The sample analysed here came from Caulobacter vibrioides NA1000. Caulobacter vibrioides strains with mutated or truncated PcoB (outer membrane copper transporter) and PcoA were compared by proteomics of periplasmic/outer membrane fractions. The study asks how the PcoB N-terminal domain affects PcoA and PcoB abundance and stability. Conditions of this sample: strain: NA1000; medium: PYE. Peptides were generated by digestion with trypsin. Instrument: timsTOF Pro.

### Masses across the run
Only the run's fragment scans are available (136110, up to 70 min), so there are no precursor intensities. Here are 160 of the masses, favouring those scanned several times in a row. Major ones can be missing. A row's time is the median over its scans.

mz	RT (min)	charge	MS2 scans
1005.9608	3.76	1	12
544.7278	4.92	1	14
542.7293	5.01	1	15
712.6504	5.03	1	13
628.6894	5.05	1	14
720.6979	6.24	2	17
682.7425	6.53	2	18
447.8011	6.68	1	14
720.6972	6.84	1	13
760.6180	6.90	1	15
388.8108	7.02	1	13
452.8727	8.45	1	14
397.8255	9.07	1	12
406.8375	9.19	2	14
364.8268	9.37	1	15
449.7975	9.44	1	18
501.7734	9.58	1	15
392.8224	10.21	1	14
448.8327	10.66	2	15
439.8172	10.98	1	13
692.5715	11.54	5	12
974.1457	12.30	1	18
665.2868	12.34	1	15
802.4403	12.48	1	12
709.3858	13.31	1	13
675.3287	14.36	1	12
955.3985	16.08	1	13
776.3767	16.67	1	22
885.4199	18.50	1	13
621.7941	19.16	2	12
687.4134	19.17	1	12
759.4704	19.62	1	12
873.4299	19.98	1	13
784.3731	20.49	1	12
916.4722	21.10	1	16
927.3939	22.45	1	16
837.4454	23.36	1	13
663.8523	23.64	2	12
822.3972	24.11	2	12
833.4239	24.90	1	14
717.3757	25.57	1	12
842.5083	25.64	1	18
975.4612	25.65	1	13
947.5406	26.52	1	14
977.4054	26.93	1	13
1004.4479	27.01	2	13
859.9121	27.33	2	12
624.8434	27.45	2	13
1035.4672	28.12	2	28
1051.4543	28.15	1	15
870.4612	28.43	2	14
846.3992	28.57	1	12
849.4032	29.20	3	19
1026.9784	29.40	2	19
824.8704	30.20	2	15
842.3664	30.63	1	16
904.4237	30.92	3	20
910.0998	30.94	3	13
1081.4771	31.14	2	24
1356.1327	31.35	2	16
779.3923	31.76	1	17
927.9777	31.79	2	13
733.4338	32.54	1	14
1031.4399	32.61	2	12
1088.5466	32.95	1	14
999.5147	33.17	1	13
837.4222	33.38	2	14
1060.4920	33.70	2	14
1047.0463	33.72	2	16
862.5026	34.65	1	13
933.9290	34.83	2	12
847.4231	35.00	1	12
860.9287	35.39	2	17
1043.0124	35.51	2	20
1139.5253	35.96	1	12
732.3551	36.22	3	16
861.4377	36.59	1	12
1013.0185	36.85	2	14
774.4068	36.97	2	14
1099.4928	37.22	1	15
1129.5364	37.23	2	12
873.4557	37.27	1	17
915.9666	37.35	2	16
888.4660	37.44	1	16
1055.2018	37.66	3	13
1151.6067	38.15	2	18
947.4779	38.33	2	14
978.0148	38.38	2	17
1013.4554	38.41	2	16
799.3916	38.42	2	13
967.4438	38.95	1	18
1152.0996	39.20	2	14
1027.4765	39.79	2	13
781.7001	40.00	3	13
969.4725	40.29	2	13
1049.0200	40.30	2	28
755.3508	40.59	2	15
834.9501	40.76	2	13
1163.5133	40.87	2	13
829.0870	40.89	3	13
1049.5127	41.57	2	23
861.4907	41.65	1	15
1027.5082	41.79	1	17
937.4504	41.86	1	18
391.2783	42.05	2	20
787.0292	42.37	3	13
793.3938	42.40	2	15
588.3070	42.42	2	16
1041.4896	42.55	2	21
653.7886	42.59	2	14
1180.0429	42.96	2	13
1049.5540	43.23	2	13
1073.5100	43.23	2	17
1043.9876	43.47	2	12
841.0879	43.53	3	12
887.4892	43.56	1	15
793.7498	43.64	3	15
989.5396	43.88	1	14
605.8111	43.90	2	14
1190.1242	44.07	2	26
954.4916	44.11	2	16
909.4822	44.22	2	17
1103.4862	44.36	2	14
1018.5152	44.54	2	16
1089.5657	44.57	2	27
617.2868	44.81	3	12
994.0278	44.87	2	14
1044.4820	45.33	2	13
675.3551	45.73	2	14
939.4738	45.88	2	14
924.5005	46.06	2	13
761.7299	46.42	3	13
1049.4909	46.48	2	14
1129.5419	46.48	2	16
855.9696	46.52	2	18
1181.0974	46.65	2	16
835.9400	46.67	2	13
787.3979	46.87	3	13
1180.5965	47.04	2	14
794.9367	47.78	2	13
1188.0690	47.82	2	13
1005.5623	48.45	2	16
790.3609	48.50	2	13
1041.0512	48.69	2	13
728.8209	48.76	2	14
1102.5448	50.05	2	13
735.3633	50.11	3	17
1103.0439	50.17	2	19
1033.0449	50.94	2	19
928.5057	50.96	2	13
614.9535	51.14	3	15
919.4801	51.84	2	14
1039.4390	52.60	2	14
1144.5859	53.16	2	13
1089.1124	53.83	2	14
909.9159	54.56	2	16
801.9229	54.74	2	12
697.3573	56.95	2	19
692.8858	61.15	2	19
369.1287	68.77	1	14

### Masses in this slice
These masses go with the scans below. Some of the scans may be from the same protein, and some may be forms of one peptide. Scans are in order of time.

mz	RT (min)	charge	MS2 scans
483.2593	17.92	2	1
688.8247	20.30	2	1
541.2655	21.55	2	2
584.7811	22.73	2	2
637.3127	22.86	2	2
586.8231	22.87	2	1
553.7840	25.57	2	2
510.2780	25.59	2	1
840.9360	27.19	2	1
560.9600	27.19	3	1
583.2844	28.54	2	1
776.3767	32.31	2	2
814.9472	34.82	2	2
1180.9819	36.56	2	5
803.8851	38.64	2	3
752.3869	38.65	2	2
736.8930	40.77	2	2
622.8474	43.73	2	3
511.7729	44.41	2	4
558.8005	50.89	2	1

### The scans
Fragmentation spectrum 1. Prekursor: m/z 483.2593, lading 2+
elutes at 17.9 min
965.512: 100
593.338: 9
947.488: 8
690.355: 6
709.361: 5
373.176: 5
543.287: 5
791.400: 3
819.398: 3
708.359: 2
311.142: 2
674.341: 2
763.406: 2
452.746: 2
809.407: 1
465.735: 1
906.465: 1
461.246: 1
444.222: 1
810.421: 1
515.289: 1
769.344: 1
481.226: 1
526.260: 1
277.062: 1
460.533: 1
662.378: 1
Labelled peaks: 593.34 is y5; 708.36 is y6; 809.41 is y7; 373.18 is b3; 444.22 is b4; 543.29 is b5; 690.36 is b6; 791.40 is b7; 526.26 is b5-NH3; 515.29 is a5; 763.41 is a7; 965.51 is precursor
Suggested sequence: RTDAVFTR (prob. 0.99)

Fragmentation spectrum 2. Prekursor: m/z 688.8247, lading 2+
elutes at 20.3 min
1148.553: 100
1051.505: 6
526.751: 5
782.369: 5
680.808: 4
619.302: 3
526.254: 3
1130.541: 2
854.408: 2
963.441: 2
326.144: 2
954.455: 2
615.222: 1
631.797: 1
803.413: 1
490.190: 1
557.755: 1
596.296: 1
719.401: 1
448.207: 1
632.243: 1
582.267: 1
Labelled peaks: 619.30 is y5; 782.37 is y6; 954.46 is y8; 1051.51 is y9; 526.25 is y9++; 1148.55 is y10; 631.80 is y11++; 326.14 is b3; 1130.54 is y10-H2O
Suggested sequence: NNPPTAYDETVR (prob. 0.99)

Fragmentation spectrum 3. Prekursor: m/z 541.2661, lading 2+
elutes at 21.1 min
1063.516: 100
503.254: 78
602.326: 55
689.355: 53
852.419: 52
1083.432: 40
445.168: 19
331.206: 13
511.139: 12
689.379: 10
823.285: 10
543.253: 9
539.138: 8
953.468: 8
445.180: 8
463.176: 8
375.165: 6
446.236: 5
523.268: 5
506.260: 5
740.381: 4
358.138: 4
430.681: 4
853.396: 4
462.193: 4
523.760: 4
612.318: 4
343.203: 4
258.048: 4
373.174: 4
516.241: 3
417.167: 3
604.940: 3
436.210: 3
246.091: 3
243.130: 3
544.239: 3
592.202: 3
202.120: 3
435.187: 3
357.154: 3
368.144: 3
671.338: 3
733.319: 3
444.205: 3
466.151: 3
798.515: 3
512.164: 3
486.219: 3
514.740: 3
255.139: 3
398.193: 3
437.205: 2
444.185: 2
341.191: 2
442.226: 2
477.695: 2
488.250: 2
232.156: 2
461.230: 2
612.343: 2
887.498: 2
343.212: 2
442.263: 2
Labelled peaks: 331.21 is y3; 446.24 is y4; 503.25 is y5; 602.33 is y6; 689.36 is y7; 852.42 is y8; 953.47 is y9; 243.13 is y5-H2O++; 671.34 is y7-H2O; 375.17 is b3-H2O; 462.19 is b4-H2O; 463.18 is b4-NH3; 733.32 is b7-H2O; 202.12 is a2
Suggested sequence: QTYSVGDVGR (prob. 0.99)

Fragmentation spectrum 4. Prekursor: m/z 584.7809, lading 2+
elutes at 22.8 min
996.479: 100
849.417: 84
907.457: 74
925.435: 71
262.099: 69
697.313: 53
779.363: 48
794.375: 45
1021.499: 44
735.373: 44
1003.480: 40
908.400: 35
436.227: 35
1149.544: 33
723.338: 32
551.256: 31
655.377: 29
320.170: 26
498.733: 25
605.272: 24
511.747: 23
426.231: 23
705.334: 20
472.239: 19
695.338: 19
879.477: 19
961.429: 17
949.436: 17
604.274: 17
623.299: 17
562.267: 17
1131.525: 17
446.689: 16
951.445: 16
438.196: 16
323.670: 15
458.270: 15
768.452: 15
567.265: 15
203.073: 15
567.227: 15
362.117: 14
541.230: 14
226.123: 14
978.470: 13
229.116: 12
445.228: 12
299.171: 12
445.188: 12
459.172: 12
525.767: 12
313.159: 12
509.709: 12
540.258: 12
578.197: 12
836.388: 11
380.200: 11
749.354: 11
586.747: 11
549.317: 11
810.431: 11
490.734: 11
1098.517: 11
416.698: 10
Labelled peaks: 262.10 is y2; 697.31 is y6; 925.44 is y8; 996.48 is y9; 498.73 is y9++; 472.24 is b5; 723.34 is b7; 794.38 is b8; 907.46 is b9; 1021.50 is b10; 908.40 is y8-NH3; 978.47 is y9-H2O; 540.26 is y10-H2O++; 226.12 is b3-H2O; 705.33 is b7-H2O; 445.23 is b9-H2O++; 1003.48 is b10-H2O; 229.12 is internal-DL; 299.17 is internal-ALN; 436.23 is internal-LNHA
Suggested sequence: ATADLNHALNE (prob. 0.99)

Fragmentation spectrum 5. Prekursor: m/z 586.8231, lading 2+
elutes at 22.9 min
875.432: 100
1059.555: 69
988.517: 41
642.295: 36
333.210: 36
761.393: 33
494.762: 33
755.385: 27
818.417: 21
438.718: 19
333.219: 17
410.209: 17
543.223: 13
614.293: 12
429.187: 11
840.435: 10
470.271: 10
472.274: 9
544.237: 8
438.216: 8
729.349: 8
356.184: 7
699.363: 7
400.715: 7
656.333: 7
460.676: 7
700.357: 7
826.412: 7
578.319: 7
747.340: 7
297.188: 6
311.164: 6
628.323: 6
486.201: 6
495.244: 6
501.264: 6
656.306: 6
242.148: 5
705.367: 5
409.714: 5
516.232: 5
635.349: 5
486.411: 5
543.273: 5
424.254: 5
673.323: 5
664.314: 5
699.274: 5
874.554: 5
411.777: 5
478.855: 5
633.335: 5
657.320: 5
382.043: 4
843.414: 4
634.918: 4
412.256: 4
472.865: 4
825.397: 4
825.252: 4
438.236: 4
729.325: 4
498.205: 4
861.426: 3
Labelled peaks: 333.21 is y3; 470.27 is y4; 633.34 is y5; 761.39 is y7; 818.42 is y8; 409.71 is y8++; 875.43 is y9; 438.22 is y9++; 988.52 is y10; 494.76 is y10++; 1059.56 is y11; 412.26 is b5; 840.44 is b9; 578.32 is precursor-NH3++; 242.15 is internal-ALG; 429.19 is internal-GAYH
Suggested sequence: IALGGGAYHVSK (prob. 0.99)

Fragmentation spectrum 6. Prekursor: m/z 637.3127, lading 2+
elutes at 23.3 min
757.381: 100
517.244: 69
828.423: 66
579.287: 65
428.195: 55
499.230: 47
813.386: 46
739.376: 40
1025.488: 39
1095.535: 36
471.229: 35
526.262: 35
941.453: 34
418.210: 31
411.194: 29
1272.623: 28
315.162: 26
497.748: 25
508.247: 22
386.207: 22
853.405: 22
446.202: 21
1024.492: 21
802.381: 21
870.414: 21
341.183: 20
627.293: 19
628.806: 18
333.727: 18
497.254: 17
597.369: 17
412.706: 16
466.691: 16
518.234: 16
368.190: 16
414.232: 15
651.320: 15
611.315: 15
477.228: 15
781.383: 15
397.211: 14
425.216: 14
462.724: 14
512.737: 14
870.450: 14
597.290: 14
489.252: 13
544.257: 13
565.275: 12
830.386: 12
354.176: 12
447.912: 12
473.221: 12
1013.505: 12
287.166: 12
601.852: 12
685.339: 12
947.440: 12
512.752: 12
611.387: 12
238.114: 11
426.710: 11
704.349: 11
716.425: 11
Labelled peaks: 757.38 is y10; 828.42 is y11; 315.16 is b4; 446.20 is b5; 517.24 is b6; 685.34 is b8; 813.39 is b10; 870.41 is b11; 941.45 is b12; 386.21 is y5-H2O; 739.38 is y10-H2O; 428.20 is b5-H2O; 499.23 is b6-H2O; 1024.49 is b13-H2O; 1095.54 is b14-H2O; 418.21 is a5; 489.25 is a6; 628.81 is precursor-NH3++; 354.18 is internal-PAGAG; 425.22 is internal-PAGAGA
Suggested sequence: TAAAMAPAGAGATAAA (prob. 0.90)

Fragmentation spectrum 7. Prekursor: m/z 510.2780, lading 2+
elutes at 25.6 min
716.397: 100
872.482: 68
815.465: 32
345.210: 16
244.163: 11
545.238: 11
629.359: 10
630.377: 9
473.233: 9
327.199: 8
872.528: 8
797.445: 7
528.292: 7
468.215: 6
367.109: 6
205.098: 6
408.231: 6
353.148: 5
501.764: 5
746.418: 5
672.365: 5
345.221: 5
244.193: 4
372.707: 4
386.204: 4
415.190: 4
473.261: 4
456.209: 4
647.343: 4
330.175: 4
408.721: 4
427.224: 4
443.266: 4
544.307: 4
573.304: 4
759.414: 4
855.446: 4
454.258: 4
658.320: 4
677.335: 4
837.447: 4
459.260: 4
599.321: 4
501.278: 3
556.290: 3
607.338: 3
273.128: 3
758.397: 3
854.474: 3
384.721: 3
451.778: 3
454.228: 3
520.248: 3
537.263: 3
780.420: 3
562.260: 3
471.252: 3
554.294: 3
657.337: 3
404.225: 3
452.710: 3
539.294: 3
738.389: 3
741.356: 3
Labelled peaks: 244.16 is y2; 345.21 is y3; 629.36 is y6; 716.40 is y7; 815.47 is y8; 408.23 is y8++; 872.48 is y9; 205.10 is b2; 562.26 is b6; 327.20 is y3-H2O; 797.45 is y8-H2O; 854.47 is y9-H2O; 545.24 is b6-NH3; 657.34 is b7-H2O; 658.32 is b7-NH3; 758.40 is b8-H2O; 855.45 is b9-H2O; 501.28 is precursor-H2O++; 501.76 is precursor-NH3++; 386.20 is internal-GNIT
Suggested sequence: FGVSGNITPK (prob. 0.99)

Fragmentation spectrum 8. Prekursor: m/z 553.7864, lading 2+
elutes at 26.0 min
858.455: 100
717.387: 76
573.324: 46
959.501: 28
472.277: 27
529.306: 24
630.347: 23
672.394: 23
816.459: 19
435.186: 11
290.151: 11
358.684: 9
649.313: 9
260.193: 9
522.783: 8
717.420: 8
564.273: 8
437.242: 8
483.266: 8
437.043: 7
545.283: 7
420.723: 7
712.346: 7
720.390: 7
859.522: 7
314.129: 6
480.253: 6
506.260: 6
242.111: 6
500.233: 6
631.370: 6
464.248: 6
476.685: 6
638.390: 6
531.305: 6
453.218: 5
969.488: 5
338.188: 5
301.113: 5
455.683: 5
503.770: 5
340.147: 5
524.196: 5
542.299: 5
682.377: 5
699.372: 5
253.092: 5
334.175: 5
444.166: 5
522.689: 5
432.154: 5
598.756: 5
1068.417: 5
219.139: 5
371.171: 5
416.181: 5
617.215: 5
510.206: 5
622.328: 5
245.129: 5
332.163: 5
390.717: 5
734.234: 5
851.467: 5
Labelled peaks: 260.19 is y2; 472.28 is y4; 573.32 is y5; 672.39 is y6; 858.46 is y8; 959.50 is y9; 480.25 is y9++; 435.19 is b4; 420.72 is y8-H2O++; 545.28 is precursor-NH3++
Suggested sequence: FTGQ[Deamidated]VTPDIK (prob. 0.98)

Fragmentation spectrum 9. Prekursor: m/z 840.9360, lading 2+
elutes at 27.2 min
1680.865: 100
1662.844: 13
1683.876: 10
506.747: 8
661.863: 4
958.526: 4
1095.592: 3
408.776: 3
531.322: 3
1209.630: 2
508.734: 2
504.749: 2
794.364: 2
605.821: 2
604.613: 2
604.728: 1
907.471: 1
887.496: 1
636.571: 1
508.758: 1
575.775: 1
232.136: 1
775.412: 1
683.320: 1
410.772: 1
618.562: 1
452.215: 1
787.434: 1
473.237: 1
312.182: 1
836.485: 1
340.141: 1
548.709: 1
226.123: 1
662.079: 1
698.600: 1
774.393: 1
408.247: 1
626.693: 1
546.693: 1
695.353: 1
Relative to scan 4, the neutral mass is about 512.31 Da heavier. Recurring here: that scan's b8 and b9. Moved by the same mass: scan 4's y6 to 1209.63 (y11 here).
Labelled peaks: 531.32 is y5; 887.50 is y8; 958.53 is y9; 1095.59 is y10; 1209.63 is y11; 661.86 is y12++; 794.36 is b8; 907.47 is b9; 575.78 is b11++; 226.12 is b3-H2O; 695.35 is b14-H2O++; 1680.87 is precursor
Suggested sequence: ATADLNHALNESVAVR (prob. 0.90)

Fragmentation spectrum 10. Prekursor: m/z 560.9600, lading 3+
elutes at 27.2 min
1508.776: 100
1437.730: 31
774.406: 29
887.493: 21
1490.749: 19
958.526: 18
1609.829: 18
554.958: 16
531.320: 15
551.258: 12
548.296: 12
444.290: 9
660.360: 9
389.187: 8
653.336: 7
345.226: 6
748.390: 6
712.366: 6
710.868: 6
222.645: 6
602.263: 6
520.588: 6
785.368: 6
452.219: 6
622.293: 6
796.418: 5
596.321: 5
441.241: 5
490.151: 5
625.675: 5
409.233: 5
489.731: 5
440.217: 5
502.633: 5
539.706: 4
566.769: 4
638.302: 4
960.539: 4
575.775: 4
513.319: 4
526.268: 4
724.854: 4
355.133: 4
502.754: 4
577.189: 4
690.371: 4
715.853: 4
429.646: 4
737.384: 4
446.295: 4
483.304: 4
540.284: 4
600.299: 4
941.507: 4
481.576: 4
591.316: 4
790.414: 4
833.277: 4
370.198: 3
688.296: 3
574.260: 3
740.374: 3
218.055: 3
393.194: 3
Same neutral mass as scan 9, at another charge and at about the same time. The peaks in common include that scan's b11++, y5, y8 and y9.
Labelled peaks: 345.23 is y3; 444.29 is y4; 222.65 is y4++; 531.32 is y5; 660.36 is y6; 774.41 is y7; 887.49 is y8; 958.53 is y9; 548.30 is y10++; 1437.73 is y13; 1508.78 is y14; 1609.83 is y15; 575.78 is b11++; 513.32 is y5-H2O; 941.51 is y9-NH3; 596.32 is y11-H2O++; 653.34 is y12-NH3++; 710.87 is y13-NH3++; 1490.75 is y14-H2O; 796.42 is y15-H2O++; 566.77 is b11-H2O++; 554.96 is precursor-H2O+++
Suggested sequence: ATADLNHALNESVAVR (prob. 0.99)

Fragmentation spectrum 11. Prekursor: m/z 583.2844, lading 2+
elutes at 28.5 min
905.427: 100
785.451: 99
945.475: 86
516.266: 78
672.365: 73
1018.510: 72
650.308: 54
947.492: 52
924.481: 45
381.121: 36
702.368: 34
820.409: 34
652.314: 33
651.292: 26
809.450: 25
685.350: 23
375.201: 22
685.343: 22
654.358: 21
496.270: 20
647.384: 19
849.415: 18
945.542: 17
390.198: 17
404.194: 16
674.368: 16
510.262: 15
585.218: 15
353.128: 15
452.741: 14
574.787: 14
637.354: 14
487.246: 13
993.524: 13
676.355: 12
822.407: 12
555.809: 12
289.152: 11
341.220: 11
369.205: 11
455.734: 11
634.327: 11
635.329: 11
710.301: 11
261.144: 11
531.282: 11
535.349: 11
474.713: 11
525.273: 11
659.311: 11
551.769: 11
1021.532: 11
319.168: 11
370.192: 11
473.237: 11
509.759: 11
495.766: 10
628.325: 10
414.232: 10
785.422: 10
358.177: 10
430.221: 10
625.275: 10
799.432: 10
Labelled peaks: 261.14 is y2; 516.27 is y5; 672.37 is y6; 785.45 is y7; 945.48 is y8; 381.12 is b3; 650.31 is b5; 905.43 is b8; 1018.51 is b9; 509.76 is b9++; 654.36 is y6-H2O; 353.13 is a3; 430.22 is internal-C[Carbamidomethyl]LR
Suggested sequence: GYC[Carbamidomethyl]LRPTGLE (prob. 0.99)

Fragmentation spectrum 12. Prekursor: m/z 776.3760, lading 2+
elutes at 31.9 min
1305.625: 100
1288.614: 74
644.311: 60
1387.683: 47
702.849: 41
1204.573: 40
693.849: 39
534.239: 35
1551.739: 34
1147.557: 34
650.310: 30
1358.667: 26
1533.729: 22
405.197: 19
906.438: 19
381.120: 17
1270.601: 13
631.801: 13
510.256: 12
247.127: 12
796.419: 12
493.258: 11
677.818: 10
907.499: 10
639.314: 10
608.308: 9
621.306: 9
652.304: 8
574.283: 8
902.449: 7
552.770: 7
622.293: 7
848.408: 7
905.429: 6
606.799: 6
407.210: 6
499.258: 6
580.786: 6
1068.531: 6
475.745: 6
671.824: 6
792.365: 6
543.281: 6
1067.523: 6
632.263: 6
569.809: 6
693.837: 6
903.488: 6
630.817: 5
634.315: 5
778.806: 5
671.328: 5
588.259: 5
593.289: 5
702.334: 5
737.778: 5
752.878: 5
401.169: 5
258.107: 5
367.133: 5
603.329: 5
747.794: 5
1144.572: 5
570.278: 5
Relative to scan 11, this peptide measures about 386.18 Da heavier. Shared peaks include that scan's b3, b5 and b8. Shifted by that mass, divided by the ion's charge: scan 11's b9++ to 702.85 (b13++ here), y5 to 902.45 (y9 here).
Labelled peaks: 247.13 is y2; 405.20 is y4; 534.24 is y5; 902.45 is y9; 381.12 is b3; 650.31 is b5; 848.41 is b7; 905.43 is b8; 1147.56 is b10; 574.28 is b10++; 1204.57 is b11; 1305.63 is b12; 702.85 is b13++; 1288.61 is b12-NH3; 644.31 is b12-H2O++; 1387.68 is b13-NH3; 693.85 is b13-H2O++; 1551.74 is precursor; 593.29 is internal-YC[Carbamidomethyl]LR
Suggested sequence: GYC[Carbamidomethyl]LRPTGLEGTVE (prob. 0.99)

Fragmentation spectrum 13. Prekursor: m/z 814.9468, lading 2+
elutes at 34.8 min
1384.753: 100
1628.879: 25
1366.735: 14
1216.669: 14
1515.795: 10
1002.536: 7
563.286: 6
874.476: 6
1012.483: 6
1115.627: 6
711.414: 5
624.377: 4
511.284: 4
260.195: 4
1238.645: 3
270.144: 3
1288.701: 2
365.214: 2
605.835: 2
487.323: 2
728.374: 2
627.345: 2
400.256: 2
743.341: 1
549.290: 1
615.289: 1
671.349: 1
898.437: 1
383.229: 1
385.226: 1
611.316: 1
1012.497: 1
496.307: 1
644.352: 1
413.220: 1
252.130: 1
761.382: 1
Labelled peaks: 1216.67 is y11; 644.35 is y12++; 1384.75 is y13; 413.22 is b4; 615.29 is b6; 711.41 is y6-H2O; 1366.74 is y13-H2O; 385.23 is a4; 1628.88 is precursor
Suggested sequence: MIPADSTALDLAVRR (prob. 0.40)

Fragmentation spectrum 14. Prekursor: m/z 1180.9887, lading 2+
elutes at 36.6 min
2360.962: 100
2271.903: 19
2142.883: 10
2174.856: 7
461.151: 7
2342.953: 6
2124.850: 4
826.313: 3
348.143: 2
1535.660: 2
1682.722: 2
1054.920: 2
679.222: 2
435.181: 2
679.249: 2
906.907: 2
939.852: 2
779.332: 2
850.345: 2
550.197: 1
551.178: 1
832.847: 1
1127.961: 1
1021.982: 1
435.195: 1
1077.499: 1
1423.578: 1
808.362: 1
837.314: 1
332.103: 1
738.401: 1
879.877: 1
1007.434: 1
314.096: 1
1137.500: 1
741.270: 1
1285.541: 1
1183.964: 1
Labelled peaks: 348.14 is y3; 550.20 is y5; 679.25 is y6; 826.31 is y7; 2174.86 is y20; 1077.50 is b11; 1535.66 is b15; 1682.72 is b16; 1007.43 is b19++; 2142.88 is b20; 2271.90 is b21; 832.85 is b16-H2O++; 2124.85 is b20-H2O; 1127.96 is b21-NH3++; 2360.96 is precursor; 461.15 is internal-EDSE
Suggested sequence: SVANDLHAPGDDDDLFEDSEEA (prob. 0.90)

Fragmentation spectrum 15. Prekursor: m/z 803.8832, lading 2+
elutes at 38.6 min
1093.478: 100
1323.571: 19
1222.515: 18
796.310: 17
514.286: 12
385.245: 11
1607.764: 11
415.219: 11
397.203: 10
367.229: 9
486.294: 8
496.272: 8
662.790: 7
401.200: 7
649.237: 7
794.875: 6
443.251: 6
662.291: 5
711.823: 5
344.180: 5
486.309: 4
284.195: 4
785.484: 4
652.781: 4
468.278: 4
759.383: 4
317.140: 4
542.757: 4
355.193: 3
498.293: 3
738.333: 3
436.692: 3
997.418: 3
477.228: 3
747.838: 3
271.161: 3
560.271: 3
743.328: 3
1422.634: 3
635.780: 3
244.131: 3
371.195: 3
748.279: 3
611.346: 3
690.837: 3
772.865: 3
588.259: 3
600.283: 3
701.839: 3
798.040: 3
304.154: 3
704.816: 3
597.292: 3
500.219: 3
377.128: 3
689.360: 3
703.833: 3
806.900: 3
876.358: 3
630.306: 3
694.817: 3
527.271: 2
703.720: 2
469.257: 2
Labelled peaks: 649.24 is y5; 796.31 is y6; 1093.48 is y9; 1222.52 is y10; 1323.57 is y11; 662.29 is y11++; 1422.63 is y12; 711.82 is y12++; 284.20 is b3; 385.25 is b4; 514.29 is b5; 611.35 is b6; 738.33 is y13-H2O++; 367.23 is b4-H2O; 496.27 is b5-H2O; 486.29 is a5; 794.88 is precursor-H2O++; 401.20 is internal-AVTE; 560.27 is internal-PSLFD; 662.79 is y11++ M+1
Suggested sequence: LAVTEPSLFDDDER (prob. 0.99)

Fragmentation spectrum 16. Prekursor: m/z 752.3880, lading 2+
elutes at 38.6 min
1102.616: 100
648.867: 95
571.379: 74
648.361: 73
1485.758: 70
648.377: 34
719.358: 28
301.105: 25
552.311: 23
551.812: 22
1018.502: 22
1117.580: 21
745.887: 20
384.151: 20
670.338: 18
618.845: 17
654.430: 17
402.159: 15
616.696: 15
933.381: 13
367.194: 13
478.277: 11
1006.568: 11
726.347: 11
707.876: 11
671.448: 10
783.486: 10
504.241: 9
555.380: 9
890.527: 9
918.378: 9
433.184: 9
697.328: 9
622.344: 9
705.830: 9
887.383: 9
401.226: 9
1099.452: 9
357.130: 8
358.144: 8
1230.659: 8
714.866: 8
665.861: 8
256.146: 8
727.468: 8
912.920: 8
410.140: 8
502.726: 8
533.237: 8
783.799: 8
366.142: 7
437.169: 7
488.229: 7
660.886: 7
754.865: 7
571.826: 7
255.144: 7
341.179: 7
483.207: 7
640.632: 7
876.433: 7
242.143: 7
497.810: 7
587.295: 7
Labelled peaks: 571.38 is y5; 727.47 is y7; 890.53 is y8; 1102.62 is y10; 551.81 is y10++; 402.16 is b4; 933.38 is b9; 714.87 is y13-H2O++; 384.15 is b4-H2O; 552.31 is y10++ M+1
Suggested sequence: GDQTPDYGVPLLTK (prob. 0.75)

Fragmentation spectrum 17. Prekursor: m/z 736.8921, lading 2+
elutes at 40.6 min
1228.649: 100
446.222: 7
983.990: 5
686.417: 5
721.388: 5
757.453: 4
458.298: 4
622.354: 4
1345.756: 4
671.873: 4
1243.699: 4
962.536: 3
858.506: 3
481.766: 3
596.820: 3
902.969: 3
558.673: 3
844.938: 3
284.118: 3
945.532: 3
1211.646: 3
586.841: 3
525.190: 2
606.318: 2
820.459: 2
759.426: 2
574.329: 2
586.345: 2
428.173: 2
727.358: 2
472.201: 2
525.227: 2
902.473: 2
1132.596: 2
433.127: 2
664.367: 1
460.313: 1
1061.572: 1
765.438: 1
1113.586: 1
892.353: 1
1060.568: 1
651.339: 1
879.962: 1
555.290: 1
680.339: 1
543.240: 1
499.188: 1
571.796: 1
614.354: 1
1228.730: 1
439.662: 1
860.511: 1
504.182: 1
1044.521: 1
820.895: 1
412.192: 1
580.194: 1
Labelled peaks: 686.42 is y6; 757.45 is y7; 858.51 is y8; 945.53 is y9; 1060.57 is y10; 1228.65 is y12; 1113.59 is y11-H2O; 606.32 is y12-NH3++; 472.20 is internal-PADST; 543.24 is internal-PADSTA; 1061.57 is y10 M+1
Suggested sequence: MIPADSTALDLAVR (prob. 0.90)

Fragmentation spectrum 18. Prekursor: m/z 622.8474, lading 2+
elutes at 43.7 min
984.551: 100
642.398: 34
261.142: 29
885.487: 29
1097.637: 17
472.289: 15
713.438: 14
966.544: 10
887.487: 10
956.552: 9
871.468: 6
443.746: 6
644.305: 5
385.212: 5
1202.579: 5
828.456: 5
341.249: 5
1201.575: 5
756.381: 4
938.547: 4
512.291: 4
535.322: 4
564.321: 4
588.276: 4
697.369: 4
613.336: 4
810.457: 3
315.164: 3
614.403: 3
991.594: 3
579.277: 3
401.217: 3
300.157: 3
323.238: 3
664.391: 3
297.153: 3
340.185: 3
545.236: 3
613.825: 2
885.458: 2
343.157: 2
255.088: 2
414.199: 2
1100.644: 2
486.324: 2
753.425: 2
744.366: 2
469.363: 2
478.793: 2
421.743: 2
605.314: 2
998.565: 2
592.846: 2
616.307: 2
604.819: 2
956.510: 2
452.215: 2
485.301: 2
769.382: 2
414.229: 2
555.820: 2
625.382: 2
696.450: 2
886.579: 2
Labelled peaks: 261.14 is y2; 341.25 is b3; 472.29 is b4; 642.40 is b6; 713.44 is b7; 828.46 is b8; 885.49 is b9; 984.55 is b10; 1097.64 is b11; 323.24 is b3-H2O; 512.29 is b5-NH3; 625.38 is b6-NH3; 810.46 is b8-H2O; 966.54 is b10-H2O; 614.40 is a6; 956.55 is a10; 343.16 is internal-ADGV; 401.22 is internal-LVMG
Suggested sequence: KLVMGIADGVLE (prob. 0.99)

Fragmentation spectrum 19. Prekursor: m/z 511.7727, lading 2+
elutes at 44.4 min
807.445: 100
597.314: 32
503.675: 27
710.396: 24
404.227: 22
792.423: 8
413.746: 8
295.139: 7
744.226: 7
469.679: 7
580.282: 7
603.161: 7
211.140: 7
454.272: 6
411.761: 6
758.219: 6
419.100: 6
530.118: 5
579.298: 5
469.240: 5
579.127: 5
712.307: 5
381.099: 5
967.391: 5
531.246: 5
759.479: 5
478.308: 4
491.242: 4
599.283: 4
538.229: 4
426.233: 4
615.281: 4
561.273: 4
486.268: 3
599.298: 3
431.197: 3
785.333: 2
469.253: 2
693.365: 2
Labelled peaks: 469.25 is y3; 597.31 is y4; 710.40 is y5; 807.45 is y6; 404.23 is y6++; 426.23 is b4; 579.30 is y4-H2O; 580.28 is y4-NH3; 693.37 is y5-NH3; 295.14 is b3-H2O; 486.27 is internal-PLQF
Suggested sequence: TNPLQFFR (prob. 0.99)

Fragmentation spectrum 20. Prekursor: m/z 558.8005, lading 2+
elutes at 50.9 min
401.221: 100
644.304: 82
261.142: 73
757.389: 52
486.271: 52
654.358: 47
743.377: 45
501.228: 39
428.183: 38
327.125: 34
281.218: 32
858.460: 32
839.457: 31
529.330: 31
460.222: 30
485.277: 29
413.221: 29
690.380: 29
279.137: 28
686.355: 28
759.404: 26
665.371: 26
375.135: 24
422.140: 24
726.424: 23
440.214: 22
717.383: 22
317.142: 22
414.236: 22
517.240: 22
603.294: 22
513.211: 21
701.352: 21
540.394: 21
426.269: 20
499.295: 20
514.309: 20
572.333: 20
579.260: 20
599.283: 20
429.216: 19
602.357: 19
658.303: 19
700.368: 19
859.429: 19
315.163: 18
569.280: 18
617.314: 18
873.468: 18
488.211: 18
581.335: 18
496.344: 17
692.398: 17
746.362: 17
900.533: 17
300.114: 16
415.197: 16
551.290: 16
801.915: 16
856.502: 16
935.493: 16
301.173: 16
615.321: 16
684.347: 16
Compared with scan 18, this peptide measures about 128.09 Da lighter. Recurring here: that scan's y2. Shifted by that mass: that scan's b6 to 514.31 (b5 here), b8 to 700.37 (b7 here), b9 to 757.39 (b8 here).
Labelled peaks: 261.14 is y2; 603.29 is y6; 401.22 is b4; 514.31 is b5; 700.37 is b7; 757.39 is b8
Suggested sequence: LVMGIADGVLE (prob. 0.99)

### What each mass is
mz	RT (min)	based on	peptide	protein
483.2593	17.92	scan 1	RTDAVFTR	Lipoprotein (A0A0H3CCJ3)
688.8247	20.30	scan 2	NNPPTAYDETVR	Lipoprotein (A0A0H3CCJ3)
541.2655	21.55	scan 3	QTYSVGDVGR	Lipoprotein (A0A0H3CCJ3)
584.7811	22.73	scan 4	ATADLNHALNE	TonB-dependent receptor (A0A0H3C5S7)
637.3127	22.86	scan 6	TAAAMAPAGAGATAAA	secE
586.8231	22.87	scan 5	IALGGGAYHVSK	TonB-dependent receptor (A0A0H3C5S7)
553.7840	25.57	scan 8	FTGQ[Deamidated]VTPDIK	fabA
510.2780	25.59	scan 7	FGVSGNITPK	TonB-dependent receptor (A0A0H3C5S7)
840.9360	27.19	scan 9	ATADLNHALNESVAVR	TonB-dependent receptor (A0A0H3C5S7)
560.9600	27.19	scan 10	ATADLNHALNESVAVR	TonB-dependent receptor (A0A0H3C5S7)
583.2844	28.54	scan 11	GYC[Carbamidomethyl]LRPTGLE	Lipoprotein (A0A0H3CCJ3)
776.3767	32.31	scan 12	GYC[Carbamidomethyl]LRPTGLEGTVE	Lipoprotein (A0A0H3CCJ3)
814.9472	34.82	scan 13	MIPADSTALDLAVRR (only a guess)	Uncharacterized protein (A0A0H3CD23), if the peptide is right
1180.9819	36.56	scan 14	SVANDLHAPGDDDDLFEDSEEA	Uncharacterized protein (A0A0H3CD23)
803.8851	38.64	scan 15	LAVTEPSLFDDDER	Uncharacterized protein (A0A0H3CD23)
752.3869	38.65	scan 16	GDQTPDYGVPLLTK (uncertain)	TonB-dependent receptor (A0A0H3C5S7), if the peptide is right
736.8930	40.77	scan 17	MIPADSTALDLAVR	Uncharacterized protein (A0A0H3CD23)
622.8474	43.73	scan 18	KLVMGIADGVLE	fabA
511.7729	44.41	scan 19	TNPLQFFR	secE
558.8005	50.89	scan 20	LVMGIADGVLE	fabA

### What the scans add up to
- Scans 1, 2, 3, 11 and 12: 5 peptides of Lipoprotein (CCNA_03167, A0A0H3CCJ3). These scans cover residues 173-182, 217-230, 235-242 and 265-276 of its 284 residues.
- Scans 4, 5, 7, 9 and 10: 4 peptides of TonB-dependent receptor (CCNA_00028, A0A0H3C5S7). These scans cover residues 204-219, 629-638 and 686-697 of its 773 residues. Scan 16 may belong here too.
- Scans 6 and 19: 2 peptides of Protein translocase subunit SecE (secE, A0A0H3CEJ9). These scans cover residues 19-34 and 42-49 of its 105 residues.
- Scans 8, 18 and 20: 3 peptides of 3-hydroxydecanoyl-[acyl-carrier-protein] dehydratase (fabA, B8GVZ8). These scans cover residues 112-121 and 136-147 of its 170 residues.
- Scans 14, 15 and 17: 3 peptides of Uncharacterized protein (CCNA_03357, A0A0H3CD23). These scans cover residues 1-14, 50-63 and 106-127 of its 127 residues. Scan 13 may belong here too.